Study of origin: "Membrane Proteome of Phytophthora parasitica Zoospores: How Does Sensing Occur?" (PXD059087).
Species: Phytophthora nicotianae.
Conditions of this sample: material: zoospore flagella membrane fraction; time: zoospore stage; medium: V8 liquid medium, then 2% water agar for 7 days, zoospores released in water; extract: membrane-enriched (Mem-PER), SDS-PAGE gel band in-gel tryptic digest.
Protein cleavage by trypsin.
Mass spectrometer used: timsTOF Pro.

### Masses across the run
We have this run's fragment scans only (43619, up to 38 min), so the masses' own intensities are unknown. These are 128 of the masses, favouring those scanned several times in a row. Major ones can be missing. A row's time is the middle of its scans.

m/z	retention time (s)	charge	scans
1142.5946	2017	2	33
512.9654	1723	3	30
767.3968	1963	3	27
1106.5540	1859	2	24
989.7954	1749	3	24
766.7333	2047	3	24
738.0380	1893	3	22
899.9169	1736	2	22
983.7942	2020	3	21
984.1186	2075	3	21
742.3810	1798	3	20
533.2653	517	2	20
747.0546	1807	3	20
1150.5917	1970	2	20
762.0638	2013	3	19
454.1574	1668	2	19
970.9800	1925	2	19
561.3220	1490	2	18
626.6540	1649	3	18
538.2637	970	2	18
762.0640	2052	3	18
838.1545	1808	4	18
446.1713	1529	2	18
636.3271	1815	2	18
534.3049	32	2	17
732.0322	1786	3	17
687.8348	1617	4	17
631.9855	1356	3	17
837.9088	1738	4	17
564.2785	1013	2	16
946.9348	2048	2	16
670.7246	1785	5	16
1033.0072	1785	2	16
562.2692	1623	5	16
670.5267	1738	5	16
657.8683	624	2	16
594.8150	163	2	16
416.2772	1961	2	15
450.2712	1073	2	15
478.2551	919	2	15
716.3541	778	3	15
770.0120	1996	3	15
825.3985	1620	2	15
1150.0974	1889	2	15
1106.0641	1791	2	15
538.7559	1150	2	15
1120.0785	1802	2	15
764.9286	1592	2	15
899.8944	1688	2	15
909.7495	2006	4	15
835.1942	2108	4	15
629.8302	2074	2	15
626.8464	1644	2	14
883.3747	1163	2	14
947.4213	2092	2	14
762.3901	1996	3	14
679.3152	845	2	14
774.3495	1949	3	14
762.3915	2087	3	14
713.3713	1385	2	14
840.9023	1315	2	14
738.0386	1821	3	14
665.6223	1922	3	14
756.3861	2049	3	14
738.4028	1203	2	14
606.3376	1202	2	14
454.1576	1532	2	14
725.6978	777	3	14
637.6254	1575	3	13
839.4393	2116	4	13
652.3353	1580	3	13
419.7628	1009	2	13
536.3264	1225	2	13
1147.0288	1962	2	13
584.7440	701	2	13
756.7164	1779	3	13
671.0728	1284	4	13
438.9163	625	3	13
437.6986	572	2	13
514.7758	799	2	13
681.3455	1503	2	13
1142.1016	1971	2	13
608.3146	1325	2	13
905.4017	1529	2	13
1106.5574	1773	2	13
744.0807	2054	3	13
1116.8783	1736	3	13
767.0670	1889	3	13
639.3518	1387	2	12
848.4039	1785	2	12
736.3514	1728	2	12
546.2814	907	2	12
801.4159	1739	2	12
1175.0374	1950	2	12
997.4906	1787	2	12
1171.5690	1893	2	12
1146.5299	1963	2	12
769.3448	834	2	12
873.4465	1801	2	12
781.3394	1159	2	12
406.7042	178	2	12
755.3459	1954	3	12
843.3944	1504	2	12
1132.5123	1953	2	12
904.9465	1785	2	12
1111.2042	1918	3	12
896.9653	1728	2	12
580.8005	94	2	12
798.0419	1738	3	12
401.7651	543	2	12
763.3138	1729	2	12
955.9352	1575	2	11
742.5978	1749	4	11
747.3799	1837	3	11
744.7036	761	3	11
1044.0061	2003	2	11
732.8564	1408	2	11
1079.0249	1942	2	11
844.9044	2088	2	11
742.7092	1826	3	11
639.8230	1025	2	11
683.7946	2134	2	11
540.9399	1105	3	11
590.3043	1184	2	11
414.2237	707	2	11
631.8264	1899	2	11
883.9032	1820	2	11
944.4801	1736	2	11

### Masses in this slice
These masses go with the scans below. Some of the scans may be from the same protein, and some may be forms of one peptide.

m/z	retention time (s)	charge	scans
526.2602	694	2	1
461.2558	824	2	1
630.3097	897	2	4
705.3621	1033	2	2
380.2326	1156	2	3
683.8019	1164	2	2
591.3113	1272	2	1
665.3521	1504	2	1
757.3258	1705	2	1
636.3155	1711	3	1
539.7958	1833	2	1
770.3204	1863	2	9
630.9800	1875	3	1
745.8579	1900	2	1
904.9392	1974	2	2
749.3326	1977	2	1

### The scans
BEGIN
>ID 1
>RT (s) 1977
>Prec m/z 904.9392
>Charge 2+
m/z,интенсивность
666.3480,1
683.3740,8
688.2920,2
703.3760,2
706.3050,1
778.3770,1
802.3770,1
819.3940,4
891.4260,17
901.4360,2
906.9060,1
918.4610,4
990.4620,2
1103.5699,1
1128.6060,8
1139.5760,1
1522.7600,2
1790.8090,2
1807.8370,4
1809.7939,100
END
Peak annotations: 891.43 -> y_8, 1103.57 -> y_10 +LV, 706.31 -> b_6, 819.39 -> b_7 +L, 918.46 -> b_8 +V, 688.29 -> b_6-H2O, 901.44 -> b_8-NH3
Possible peptides:
1. DLNESFLVPM(+15.99)NSDALK, 0.60
From: 6-pyruvoyltetrahydropterin synthase (AM587_10006982, A0A0W8DKI8), if the peptide is right

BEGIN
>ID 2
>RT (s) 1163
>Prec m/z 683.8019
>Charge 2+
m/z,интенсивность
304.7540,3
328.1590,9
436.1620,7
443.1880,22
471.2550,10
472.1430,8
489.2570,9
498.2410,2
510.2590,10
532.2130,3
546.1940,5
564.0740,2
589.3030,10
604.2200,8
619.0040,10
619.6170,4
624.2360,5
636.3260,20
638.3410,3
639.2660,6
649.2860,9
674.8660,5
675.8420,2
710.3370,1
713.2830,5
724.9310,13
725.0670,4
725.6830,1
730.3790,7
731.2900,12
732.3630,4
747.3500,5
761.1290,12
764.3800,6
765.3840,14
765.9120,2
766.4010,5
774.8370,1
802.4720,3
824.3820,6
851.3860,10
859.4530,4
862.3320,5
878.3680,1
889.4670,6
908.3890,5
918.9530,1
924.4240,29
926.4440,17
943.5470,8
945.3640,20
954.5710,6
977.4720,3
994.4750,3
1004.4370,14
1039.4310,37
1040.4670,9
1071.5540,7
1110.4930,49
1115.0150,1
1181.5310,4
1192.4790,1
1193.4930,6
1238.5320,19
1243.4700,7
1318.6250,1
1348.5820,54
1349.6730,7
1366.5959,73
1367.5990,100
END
Peak annotations: 489.26 -> y_3 +WQR, 636.33 -> y_4 +F, 764.38 -> y_5 +Q, 924.42 -> y_6 +C(+57.02), 1039.43 -> y_7 +D, 1110.49 -> y_8 +A, 1181.53 -> y_9 +A, 1238.53 -> y_10 +G, 328.16 -> b_5, 443.19 -> b_6 +D, 731.29 -> b_8 +C(+57.02)Q, 1192.48 -> b_11 +FWQ, 747.35 -> y_5-NH3, 639.27 -> y_11-H2O^2, 1366.60 -> prec, 436.16 -> int. C(+57.02)QF, 1367.60 -> prec iso1
Possible peptides:
1. AGGAADC(+57.02)QFWQR, 0.99
From: Proteasome subunit beta (AM587_10002159, W2HU14)

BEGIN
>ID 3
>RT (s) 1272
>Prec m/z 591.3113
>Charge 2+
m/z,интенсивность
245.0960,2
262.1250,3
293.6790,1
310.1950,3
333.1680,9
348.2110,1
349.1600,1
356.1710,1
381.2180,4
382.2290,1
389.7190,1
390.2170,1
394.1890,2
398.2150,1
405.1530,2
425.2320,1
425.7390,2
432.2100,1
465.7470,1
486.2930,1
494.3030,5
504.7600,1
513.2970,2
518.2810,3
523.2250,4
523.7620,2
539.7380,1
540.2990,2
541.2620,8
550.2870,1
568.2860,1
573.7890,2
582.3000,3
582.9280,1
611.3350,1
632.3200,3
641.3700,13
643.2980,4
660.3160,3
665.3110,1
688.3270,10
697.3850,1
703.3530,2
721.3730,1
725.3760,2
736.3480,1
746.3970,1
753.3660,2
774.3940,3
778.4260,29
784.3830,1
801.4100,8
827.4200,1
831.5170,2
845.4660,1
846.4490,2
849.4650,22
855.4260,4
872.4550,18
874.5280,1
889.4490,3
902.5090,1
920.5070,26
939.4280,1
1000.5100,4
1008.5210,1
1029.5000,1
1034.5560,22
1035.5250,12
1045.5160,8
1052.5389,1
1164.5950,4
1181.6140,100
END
Peak annotations: 381.22 -> y_3 +AYK, 494.30 -> y_4 +I, 641.37 -> y_5 +F, 778.43 -> y_6 +H, 389.72 -> y_6^2, 849.47 -> y_7 +A, 425.23 -> y_7^2, 920.51 -> y_8 +A, 1034.56 -> y_9 +N, 541.26 -> b_5, 688.33 -> b_6 +F, 801.41 -> b_7 +I, 872.46 -> b_8 +A, 1035.53 -> b_9 +Y, 245.10 -> b_2-NH3, 262.13 -> b_5-H2O^2, 784.38 -> b_7-NH3, 855.43 -> b_8-NH3, 582.30 -> prec-H2O^2, 1181.61 -> prec, 394.19 -> int. NAAH
Possible peptides:
1. FNAAHFIAYK, 0.99
From: 6-pyruvoyltetrahydropterin synthase (AM587_10006982, A0A0W8DKI8)

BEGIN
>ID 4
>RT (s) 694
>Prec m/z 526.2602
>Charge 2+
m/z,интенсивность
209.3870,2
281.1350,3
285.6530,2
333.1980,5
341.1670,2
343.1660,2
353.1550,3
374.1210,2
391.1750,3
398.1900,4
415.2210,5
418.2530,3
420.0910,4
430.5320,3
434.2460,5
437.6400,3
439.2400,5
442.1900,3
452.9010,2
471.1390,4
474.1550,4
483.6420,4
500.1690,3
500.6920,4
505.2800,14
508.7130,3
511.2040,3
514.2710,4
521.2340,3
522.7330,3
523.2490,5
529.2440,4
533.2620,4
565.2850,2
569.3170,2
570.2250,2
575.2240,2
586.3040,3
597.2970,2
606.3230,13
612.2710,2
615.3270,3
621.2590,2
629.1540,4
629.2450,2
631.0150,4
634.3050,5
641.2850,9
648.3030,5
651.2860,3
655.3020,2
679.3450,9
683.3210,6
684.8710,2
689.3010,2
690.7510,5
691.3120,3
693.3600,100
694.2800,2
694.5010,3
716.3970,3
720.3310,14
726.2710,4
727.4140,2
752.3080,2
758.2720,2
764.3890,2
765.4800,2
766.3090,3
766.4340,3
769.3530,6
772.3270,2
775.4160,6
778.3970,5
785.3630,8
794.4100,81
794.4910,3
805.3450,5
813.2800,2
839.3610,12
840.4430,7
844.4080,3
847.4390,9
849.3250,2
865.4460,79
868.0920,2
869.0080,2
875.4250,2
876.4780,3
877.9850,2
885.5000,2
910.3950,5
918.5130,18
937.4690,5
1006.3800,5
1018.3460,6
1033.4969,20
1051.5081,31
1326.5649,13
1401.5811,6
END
Peak annotations: 333.20 -> y_2 +WK, 434.25 -> y_3 +T, 505.28 -> y_4 +A, 606.32 -> y_5 +T, 693.36 -> y_6 +S, 794.41 -> y_7 +T, 865.45 -> y_8 +A, 847.44 -> y_8-H2O, 1051.51 -> prec
Possible peptides:
1. DAATSTATWK, 0.99
From: Calcineurin-like phosphoesterase domain-containing protein (L915_15192, W2IFL8)

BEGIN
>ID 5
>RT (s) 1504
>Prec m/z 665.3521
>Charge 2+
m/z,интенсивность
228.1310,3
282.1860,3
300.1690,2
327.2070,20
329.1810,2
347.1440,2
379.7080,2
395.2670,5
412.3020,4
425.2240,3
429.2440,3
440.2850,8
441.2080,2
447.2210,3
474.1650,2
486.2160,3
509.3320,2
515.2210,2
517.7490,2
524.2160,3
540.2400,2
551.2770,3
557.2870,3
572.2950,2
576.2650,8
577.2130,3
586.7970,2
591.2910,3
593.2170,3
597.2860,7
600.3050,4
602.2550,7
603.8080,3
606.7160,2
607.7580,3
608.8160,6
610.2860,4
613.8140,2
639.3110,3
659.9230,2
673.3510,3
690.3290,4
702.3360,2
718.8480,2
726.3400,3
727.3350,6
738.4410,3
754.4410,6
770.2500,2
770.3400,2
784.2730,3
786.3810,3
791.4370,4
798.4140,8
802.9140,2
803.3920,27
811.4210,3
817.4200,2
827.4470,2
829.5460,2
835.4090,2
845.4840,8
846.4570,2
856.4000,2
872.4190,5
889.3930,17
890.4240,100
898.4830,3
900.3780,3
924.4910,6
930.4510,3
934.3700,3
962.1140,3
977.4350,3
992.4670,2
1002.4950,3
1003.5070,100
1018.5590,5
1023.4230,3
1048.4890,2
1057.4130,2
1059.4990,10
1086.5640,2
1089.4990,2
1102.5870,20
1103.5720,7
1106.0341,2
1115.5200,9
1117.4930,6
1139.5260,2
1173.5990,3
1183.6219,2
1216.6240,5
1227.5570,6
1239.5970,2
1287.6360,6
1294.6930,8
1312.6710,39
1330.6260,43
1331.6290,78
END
Peak annotations: 447.22 -> y_4, 576.27 -> y_5 +E, 803.39 -> y_7 +NL, 890.42 -> y_8 +S, 1003.51 -> y_9 +I, 1102.59 -> y_10 +V, 1216.62 -> y_11 +N, 608.82 -> y_11^2, 228.13 -> b_2 +LN, 327.21 -> b_3 +V, 440.29 -> b_4 +I, 754.44 -> b_7 +SNL, 300.17 -> y_3-H2O, 872.42 -> y_8-H2O, 600.31 -> y_11-NH3^2
Possible peptides:
1. LNVISNLEEGNK, 0.99
From: Phosphatase PP2A regulatory subunit A/Splicing factor 3B subunit 1-like HEAT repeat domain-containing protein (L915_11111, W2GLM2)

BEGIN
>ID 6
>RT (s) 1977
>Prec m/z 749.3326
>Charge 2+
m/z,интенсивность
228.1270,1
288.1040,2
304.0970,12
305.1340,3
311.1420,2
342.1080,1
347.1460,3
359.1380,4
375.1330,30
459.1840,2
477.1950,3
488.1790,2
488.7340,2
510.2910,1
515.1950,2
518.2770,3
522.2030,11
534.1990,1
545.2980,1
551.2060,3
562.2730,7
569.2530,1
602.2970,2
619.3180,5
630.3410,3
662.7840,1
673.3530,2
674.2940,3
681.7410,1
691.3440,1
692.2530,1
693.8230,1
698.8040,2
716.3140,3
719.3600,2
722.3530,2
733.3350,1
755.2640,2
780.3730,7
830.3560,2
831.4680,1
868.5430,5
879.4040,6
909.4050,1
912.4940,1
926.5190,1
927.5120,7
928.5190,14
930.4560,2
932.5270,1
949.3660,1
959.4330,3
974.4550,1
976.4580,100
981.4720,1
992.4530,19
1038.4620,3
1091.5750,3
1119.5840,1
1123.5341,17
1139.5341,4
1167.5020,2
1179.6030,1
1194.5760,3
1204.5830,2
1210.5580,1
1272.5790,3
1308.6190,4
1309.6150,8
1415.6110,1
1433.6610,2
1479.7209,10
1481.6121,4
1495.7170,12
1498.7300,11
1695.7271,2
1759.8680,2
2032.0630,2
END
Peak annotations: 518.28 -> y_4, 619.32 -> y_5 +T, 879.40 -> y_7 +ME, 976.46 -> y_8 +P, 488.73 -> y_8^2, 1123.53 -> y_9 +F, 562.27 -> y_9^2, 1194.58 -> y_10 +A, 1308.62 -> y_11 +N, 304.10 -> b_2 +(+42.01)-M(+15.99)N, 375.13 -> b_3 +A, 522.20 -> b_4 +F, 602.30 -> y_5-NH3, 959.43 -> y_8-NH3
Possible peptides:
1. (+42.01)-M(+15.99)NAFPMETGWQK, 0.99
From: HIG1 domain-containing protein (L914_09890, W2N8Q8)

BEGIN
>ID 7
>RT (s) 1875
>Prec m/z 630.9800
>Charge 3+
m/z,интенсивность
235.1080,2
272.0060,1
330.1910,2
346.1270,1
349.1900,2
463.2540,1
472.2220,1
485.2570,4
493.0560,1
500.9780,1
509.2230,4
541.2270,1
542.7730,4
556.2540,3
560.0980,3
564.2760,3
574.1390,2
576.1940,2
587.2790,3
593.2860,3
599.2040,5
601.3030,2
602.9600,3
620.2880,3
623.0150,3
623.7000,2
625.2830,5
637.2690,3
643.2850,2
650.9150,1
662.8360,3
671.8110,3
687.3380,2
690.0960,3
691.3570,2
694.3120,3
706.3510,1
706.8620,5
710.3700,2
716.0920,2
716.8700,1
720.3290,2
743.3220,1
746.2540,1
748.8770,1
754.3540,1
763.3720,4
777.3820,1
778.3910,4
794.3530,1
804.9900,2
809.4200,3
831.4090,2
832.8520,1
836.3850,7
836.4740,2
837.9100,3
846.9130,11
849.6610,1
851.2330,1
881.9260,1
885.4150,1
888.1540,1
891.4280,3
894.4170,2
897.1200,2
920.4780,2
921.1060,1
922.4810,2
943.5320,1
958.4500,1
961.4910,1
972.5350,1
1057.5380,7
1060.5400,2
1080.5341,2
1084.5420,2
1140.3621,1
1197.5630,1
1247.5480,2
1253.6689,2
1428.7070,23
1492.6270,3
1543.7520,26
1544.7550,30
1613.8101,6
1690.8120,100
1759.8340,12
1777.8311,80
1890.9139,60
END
Peak annotations: 349.19 -> y_3 +MAK, 694.31 -> y_6 +TED, 920.48 -> y_8 +IL, 1057.54 -> y_9 +H, 1428.71 -> y_13, 1543.75 -> y_14 +D, 1690.81 -> y_15 +F, 564.28 -> y_15^3, 1777.83 -> y_16 +S, 593.29 -> y_16^3, 1084.54 -> b_10, 542.77 -> b_10^2, 706.35 -> y_13-NH3^2, 1759.83 -> y_16-H2O, 763.37 -> b_14-NH3^2, 235.11 -> int. SF, 346.13 -> int. TED, 1544.76 -> y_14 iso1
Possible peptides:
1. ISFDGTNVHILTEDMAK, 0.99
From: 6-pyruvoyltetrahydropterin synthase (AM587_10006982, A0A0W8DKI8)

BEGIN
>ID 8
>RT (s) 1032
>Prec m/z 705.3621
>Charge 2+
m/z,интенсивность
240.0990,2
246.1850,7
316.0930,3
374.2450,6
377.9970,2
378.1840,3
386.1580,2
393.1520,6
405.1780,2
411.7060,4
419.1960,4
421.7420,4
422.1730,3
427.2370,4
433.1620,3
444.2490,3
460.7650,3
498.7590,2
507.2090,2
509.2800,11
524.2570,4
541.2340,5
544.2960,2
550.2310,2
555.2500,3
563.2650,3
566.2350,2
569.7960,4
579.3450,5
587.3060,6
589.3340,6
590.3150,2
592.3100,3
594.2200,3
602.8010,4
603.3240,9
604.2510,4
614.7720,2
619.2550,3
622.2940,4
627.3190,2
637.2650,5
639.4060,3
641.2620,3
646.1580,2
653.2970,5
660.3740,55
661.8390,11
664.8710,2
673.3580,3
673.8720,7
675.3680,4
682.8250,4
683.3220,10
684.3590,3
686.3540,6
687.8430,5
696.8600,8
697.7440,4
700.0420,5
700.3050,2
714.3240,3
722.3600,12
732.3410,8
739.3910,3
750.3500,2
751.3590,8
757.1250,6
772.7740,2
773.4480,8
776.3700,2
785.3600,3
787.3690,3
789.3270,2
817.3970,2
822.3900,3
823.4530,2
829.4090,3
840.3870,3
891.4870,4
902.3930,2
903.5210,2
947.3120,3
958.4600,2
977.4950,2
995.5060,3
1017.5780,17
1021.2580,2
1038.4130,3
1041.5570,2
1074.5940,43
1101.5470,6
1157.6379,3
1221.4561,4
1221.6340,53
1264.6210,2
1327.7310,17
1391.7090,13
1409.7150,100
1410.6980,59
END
Peak annotations: 246.19 -> y_2 +VK, 374.25 -> y_3 +Q, 589.33 -> y_5 +SQ, 660.37 -> y_6 +A, 773.45 -> y_7 +I, 460.77 -> y_8^2 +F, 1017.58 -> y_9 +P, 1074.59 -> y_10 +G, 1221.63 -> y_11 +M(+15.99), 661.84 -> y_12^2 +T, 637.27 -> b_6, 750.35 -> b_7 +I, 1157.64 -> y_11-CH4SO, 602.80 -> y_11-NH3^2, 619.26 -> b_6-H2O, 686.35 -> b_7-CH4SO, 732.34 -> b_7-H2O, 722.36 -> a_7, 673.36 -> prec-CH4SO^2, 1409.72 -> prec
Possible peptides:
1. STM(+15.99)GPFIASQQVK, 0.99
From: Proteasome subunit beta (AM587_10002159, W2HU14)

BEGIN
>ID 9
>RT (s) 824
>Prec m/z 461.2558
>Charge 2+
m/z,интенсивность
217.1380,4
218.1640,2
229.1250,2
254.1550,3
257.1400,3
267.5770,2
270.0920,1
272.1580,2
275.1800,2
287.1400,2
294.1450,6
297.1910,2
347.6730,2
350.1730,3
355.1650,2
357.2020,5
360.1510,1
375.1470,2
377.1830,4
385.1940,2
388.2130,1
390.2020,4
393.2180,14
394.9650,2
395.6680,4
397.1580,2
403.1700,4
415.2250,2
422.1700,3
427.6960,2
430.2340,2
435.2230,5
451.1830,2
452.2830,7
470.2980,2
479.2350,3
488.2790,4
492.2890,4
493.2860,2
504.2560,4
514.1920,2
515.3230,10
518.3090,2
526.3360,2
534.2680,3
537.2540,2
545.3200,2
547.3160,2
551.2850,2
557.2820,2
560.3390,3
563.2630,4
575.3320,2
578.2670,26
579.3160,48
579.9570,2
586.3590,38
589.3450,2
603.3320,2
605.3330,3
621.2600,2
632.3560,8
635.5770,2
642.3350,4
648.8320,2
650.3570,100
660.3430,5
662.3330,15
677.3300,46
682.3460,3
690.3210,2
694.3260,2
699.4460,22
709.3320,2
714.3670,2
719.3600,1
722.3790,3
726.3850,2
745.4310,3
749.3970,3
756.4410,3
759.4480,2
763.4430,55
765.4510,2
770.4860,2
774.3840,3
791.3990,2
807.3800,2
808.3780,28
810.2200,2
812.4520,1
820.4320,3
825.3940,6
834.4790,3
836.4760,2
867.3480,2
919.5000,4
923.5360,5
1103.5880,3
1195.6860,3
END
Peak annotations: 294.15 -> y_2 +M(+15.99)K, 393.22 -> y_3 +V, 492.29 -> y_4 +V, 579.32 -> y_5 +S, 650.36 -> y_6 +A, 763.44 -> y_7 +L, 834.48 -> y_8 +A, 272.16 -> b_3 +SAL, 430.23 -> b_5 +AS, 515.32 -> y_5-CH4SO, 586.36 -> y_6-CH4SO, 632.36 -> y_6-H2O, 699.45 -> y_7-CH4SO, 745.43 -> y_7-H2O, 770.49 -> y_8-CH4SO, 254.16 -> b_3-H2O
Possible peptides:
1. SALASVVM(+15.99)K, 0.99
From: Phosphatase PP2A regulatory subunit A/Splicing factor 3B subunit 1-like HEAT repeat domain-containing protein (L915_11111, W2GLM2)

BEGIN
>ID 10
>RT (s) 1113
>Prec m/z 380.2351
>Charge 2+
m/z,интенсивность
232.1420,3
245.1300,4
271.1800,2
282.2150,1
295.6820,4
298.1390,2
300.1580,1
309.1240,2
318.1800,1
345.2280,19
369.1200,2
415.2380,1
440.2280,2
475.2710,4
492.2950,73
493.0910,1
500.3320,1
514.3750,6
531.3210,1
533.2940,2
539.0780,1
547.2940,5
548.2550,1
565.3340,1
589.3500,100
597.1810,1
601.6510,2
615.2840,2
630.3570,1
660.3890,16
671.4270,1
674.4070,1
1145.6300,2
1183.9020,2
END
Peak annotations: 232.14 -> y_2 +GR, 345.23 -> y_3 +L, 492.30 -> y_4 +F, 589.35 -> y_5 +P, 660.39 -> y_6 +A, 415.24 -> b_4, 475.27 -> y_4-NH3, 245.13 -> int. PF
Possible peptides:
1. VAPFLGR, 0.90
From: Phosphatase PP2A regulatory subunit A/Splicing factor 3B subunit 1-like HEAT repeat domain-containing protein (L915_11111, W2GLM2)

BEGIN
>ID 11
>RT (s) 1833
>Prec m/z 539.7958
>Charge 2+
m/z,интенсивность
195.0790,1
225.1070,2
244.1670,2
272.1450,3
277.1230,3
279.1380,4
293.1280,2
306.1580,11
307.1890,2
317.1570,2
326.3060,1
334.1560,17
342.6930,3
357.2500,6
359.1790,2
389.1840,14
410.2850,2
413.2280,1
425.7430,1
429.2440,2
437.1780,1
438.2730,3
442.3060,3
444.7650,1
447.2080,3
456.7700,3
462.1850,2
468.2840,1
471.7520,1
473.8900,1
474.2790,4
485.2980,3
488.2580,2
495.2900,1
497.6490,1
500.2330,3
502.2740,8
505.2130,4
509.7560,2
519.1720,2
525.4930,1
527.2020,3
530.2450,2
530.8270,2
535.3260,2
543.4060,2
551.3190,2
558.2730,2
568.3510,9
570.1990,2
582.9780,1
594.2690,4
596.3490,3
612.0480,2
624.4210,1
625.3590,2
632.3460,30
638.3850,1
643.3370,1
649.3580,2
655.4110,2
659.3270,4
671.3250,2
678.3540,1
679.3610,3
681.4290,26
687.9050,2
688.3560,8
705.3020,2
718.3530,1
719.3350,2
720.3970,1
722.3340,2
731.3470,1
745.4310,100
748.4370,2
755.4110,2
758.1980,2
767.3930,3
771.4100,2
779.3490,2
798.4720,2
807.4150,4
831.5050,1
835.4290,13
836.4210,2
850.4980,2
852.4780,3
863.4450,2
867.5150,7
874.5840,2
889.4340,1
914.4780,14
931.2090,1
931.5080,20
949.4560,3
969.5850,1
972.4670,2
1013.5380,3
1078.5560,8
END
Peak annotations: 244.17 -> y_2 +PK, 357.25 -> y_3 +L, 632.35 -> y_5 +M(+15.99)Q, 745.43 -> y_6 +I, 931.51 -> y_7 +W, 334.16 -> b_2 +FW, 594.27 -> b_4 +IM(+15.99), 722.33 -> b_5 +Q, 835.43 -> b_6 +L, 468.28 -> y_4-NH3, 568.35 -> y_5-CH4SO, 681.43 -> y_6-CH4SO, 867.52 -> y_7-CH4SO, 914.48 -> y_7-NH3, 705.30 -> b_5-NH3, 306.16 -> a_2, 389.18 -> int. IM(+15.99)Q, 447.21 -> int. WIM(+15.99), 502.27 -> int. IM(+15.99)QL
Possible peptides:
1. FWIM(+15.99)QLPK, 0.98
From: Dolichol kinase (AM587_10003516, A0A0W8CS34)

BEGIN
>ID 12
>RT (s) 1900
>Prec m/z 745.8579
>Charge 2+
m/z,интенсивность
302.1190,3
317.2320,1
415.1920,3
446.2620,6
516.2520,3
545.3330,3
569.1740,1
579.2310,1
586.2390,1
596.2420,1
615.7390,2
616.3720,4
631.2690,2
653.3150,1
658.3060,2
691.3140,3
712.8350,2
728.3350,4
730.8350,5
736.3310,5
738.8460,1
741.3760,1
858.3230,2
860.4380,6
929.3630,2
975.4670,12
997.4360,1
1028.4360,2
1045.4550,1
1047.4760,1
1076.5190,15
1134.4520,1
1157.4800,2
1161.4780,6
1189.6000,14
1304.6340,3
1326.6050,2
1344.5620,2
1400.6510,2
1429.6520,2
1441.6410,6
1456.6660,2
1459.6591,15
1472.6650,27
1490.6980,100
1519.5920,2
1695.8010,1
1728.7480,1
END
Peak annotations: 446.26 -> y_4, 545.33 -> y_5 +V, 616.37 -> y_6 +A, 860.44 -> y_8 +DE, 975.47 -> y_9 +D, 1076.52 -> y_10 +T, 1189.60 -> y_11 +L, 1304.63 -> y_12 +D, 302.12 -> b_2 +WD, 415.19 -> b_3 +L, 516.25 -> b_4 +T, 631.27 -> b_5 +D, 1045.46 -> b_9, 1326.61 -> b_12-H2O
Possible peptides:
1. WDLTDDEAVELGK, 0.99
From: Proteasome subunit beta (AM587_10002159, W2HU14)

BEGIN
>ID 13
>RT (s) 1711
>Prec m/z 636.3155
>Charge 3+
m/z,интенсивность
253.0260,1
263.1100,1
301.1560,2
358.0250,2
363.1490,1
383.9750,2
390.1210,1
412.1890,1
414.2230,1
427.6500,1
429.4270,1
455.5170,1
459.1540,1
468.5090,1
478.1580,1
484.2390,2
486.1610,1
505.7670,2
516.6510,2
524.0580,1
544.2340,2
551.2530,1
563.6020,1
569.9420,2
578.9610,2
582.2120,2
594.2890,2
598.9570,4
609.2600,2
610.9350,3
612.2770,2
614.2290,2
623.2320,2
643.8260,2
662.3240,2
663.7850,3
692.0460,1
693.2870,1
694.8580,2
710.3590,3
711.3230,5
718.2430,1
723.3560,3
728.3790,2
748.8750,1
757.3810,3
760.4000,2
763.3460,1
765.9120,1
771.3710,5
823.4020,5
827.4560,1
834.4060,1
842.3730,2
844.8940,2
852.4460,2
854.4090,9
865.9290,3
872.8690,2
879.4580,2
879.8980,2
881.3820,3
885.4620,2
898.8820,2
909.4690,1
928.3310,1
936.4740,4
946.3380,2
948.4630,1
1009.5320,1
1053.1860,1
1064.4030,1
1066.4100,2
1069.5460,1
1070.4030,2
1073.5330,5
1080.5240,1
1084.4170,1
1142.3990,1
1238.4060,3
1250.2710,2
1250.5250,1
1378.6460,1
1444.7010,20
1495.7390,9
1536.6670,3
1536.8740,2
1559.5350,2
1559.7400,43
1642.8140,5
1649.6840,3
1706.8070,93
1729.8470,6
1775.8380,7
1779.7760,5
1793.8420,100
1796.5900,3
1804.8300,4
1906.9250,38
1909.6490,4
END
Compared with scan 7, the neutral mass is about 16.01 Da heavier. Moved by the same mass: that scan's y_8 to 936.47, y_9 to 1073.53, y_13 to 1444.70, y_14 to 1559.74, y_15 to 1706.81.
Peak annotations: 609.26 -> y_5, 936.47 -> y_8 +ILT, 1073.53 -> y_9 +H, 643.83 -> y_11^2 +NV, 1444.70 -> y_13 +GT, 1559.74 -> y_14 +D, 1706.81 -> y_15 +F, 1793.84 -> y_16 +S, 834.41 -> b_8, 693.29 -> y_6-NH3, 1009.53 -> y_9-CH4SO, 1495.74 -> y_14-CH4SO, 771.37 -> y_14-H2O^2, 1642.81 -> y_15-CH4SO, 844.89 -> y_15-H2O^2, 1729.85 -> y_16-CH4SO, 1775.84 -> y_16-H2O, 1906.93 -> prec
Possible peptides:
1. ISFDGTNVHILTEDM(+15.99)AK, 0.99
From: 6-pyruvoyltetrahydropterin synthase (AM587_10006982, A0A0W8DKI8)

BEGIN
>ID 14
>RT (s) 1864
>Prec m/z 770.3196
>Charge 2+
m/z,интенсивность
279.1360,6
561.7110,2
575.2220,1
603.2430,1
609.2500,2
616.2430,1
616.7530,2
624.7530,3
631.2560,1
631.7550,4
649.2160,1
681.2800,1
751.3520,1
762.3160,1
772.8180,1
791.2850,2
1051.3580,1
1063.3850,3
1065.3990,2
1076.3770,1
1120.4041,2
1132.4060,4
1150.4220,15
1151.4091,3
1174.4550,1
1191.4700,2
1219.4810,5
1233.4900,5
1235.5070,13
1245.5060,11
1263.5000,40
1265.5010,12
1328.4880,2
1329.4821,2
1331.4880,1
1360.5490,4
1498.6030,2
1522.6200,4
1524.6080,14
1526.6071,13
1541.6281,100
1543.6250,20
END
Peak annotations: none made
Possible peptides: unknown

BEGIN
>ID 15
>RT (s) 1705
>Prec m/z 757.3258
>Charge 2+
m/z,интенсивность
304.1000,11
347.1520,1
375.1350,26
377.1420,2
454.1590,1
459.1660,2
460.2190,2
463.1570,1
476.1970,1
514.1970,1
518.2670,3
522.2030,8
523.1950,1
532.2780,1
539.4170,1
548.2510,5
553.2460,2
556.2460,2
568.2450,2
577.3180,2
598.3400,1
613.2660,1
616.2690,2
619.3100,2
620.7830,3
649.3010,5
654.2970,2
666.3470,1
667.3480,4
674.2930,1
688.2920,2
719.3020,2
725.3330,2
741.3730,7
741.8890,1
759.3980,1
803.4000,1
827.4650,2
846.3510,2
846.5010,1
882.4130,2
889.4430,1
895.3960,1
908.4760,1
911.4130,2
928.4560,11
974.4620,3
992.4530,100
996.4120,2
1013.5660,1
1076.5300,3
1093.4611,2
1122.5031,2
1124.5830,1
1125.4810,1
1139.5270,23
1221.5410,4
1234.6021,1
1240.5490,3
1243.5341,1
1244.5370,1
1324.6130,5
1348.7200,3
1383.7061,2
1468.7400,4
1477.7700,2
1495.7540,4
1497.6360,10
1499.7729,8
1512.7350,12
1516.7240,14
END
Compared with scan 6, this peptide measures about 15.99 Da heavier. Recurring here: scan 6's b_2, b_3, b_4, y_4 and y_5. Moved by the same mass: that scan's y_7 to 895.40, y_8 to 992.45, y_9 to 1139.53, y_11 to 1324.61.
Peak annotations: 518.27 -> y_4, 619.31 -> y_5 +T, 895.40 -> y_7 +M(+15.99)E, 992.45 -> y_8 +P, 1139.53 -> y_9 +F, 1324.61 -> y_11 +NA, 304.10 -> b_2 +(+42.01)-M(+15.99)N, 375.14 -> b_3 +A, 522.20 -> b_4 +F, 928.46 -> y_8-CH4SO, 1122.50 -> y_9-NH3, 654.30 -> y_11-NH3^2, 725.33 -> prec-CH4SO^2
Possible peptides:
1. (+42.01)-M(+15.99)NAFPM(+15.99)ETGWQK, 0.99
From: HIG1 domain-containing protein (L914_09890, W2N8Q8)

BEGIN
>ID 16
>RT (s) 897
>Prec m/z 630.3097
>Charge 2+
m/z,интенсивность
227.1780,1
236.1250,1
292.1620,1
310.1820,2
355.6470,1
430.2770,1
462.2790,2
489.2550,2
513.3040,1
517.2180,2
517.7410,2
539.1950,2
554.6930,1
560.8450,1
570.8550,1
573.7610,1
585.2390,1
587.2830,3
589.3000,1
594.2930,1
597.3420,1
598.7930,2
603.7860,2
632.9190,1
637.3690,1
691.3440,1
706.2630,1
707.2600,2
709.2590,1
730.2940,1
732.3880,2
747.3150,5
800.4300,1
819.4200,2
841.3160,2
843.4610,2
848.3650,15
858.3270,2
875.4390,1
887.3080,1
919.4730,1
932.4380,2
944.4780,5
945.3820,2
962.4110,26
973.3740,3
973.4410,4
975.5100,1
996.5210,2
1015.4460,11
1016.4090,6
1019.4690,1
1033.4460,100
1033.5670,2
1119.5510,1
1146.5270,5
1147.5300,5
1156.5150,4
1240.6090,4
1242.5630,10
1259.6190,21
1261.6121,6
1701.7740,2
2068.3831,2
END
Peak annotations: 310.18 -> y_2 +YK, 587.28 -> y_4 +NY, 747.32 -> y_5 +C(+57.02), 848.37 -> y_6 +T, 962.41 -> y_7 +N, 1033.45 -> y_8 +A, 517.22 -> y_8^2, 1146.53 -> y_9 +I, 573.76 -> y_9^2, 227.18 -> b_2 +LI, 513.30 -> b_5 +ANT, 730.29 -> y_5-NH3, 945.38 -> y_7-NH3, 1015.45 -> y_8-H2O, 1016.41 -> y_8-NH3, 932.44 -> b_8-H2O, 1259.62 -> prec, 539.20 -> int. TC(+57.02)NY, 1147.53 -> y_9 iso1
Possible peptides:
1. LIANTC(+57.02)NYYK, 0.99
From: Proteasome subunit beta (AM587_10002159, W2HU14)

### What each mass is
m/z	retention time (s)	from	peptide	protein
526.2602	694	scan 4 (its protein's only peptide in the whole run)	DAATSTATWK	Calcineurin-like phosphoesterase domain-containing protein (W2IFL8) (rests on one peptide)
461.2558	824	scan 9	SALASVVM(+15.99)K	Phosphatase PP2A regulatory subunit A/Splicing factor 3B subunit 1-like HEAT repeat domain-containing protein (W2GLM2)
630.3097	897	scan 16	LIANTC(+57.02)NYYK	Proteasome subunit beta (W2HU14)
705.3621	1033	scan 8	STM(+15.99)GPFIASQQVK	Proteasome subunit beta (W2HU14)
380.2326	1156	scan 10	VAPFLGR	Phosphatase PP2A regulatory subunit A/Splicing factor 3B subunit 1-like HEAT repeat domain-containing protein (W2GLM2)
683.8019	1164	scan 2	AGGAADC(+57.02)QFWQR	Proteasome subunit beta (W2HU14)
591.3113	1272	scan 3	FNAAHFIAYK	6-pyruvoyltetrahydropterin synthase (A0A0W8DKI8)
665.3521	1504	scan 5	LNVISNLEEGNK	Phosphatase PP2A regulatory subunit A/Splicing factor 3B subunit 1-like HEAT repeat domain-containing protein (W2GLM2)
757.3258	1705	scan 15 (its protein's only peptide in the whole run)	(+42.01)-M(+15.99)NAFPM(+15.99)ETGWQK	HIG1 domain-containing protein (W2N8Q8) (rests on one peptide)
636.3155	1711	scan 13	ISFDGTNVHILTEDM(+15.99)AK	6-pyruvoyltetrahydropterin synthase (A0A0W8DKI8)
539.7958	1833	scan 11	FWIM(+15.99)QLPK	Dolichol kinase (A0A0W8CS34)
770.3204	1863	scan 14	not assigned	-
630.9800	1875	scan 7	ISFDGTNVHILTEDMAK	6-pyruvoyltetrahydropterin synthase (A0A0W8DKI8)
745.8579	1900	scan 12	WDLTDDEAVELGK	Proteasome subunit beta (W2HU14)
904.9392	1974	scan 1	DLNESFLVPM(+15.99)NSDALK (uncertain)	6-pyruvoyltetrahydropterin synthase (A0A0W8DKI8), if the peptide is right
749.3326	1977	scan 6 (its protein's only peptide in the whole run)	(+42.01)-M(+15.99)NAFPMETGWQK	HIG1 domain-containing protein (W2N8Q8) (rests on one peptide)

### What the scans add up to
- Scans 2, 8, 12 and 16: 4 peptides of Proteasome subunit beta (AM587_10002159, W2HU14). These scans cover residues 102-114, 128-139, 164-173 and 231-243 of its 288 residues.
- Scans 3, 7 and 13: 2 peptides of 6-pyruvoyltetrahydropterin synthase (AM587_10006982, A0A0W8DKI8). These scans cover residues 213-222 and 281-297 of its 363 residues. Scan 1 may belong here too.
- Scans 5, 9 and 10: 3 peptides of Phosphatase PP2A regulatory subunit A/Splicing factor 3B subunit 1-like HEAT repeat domain-containing protein (L915_11111, W2GLM2). These scans cover residues 339-354 and 378-389 of its 606 residues.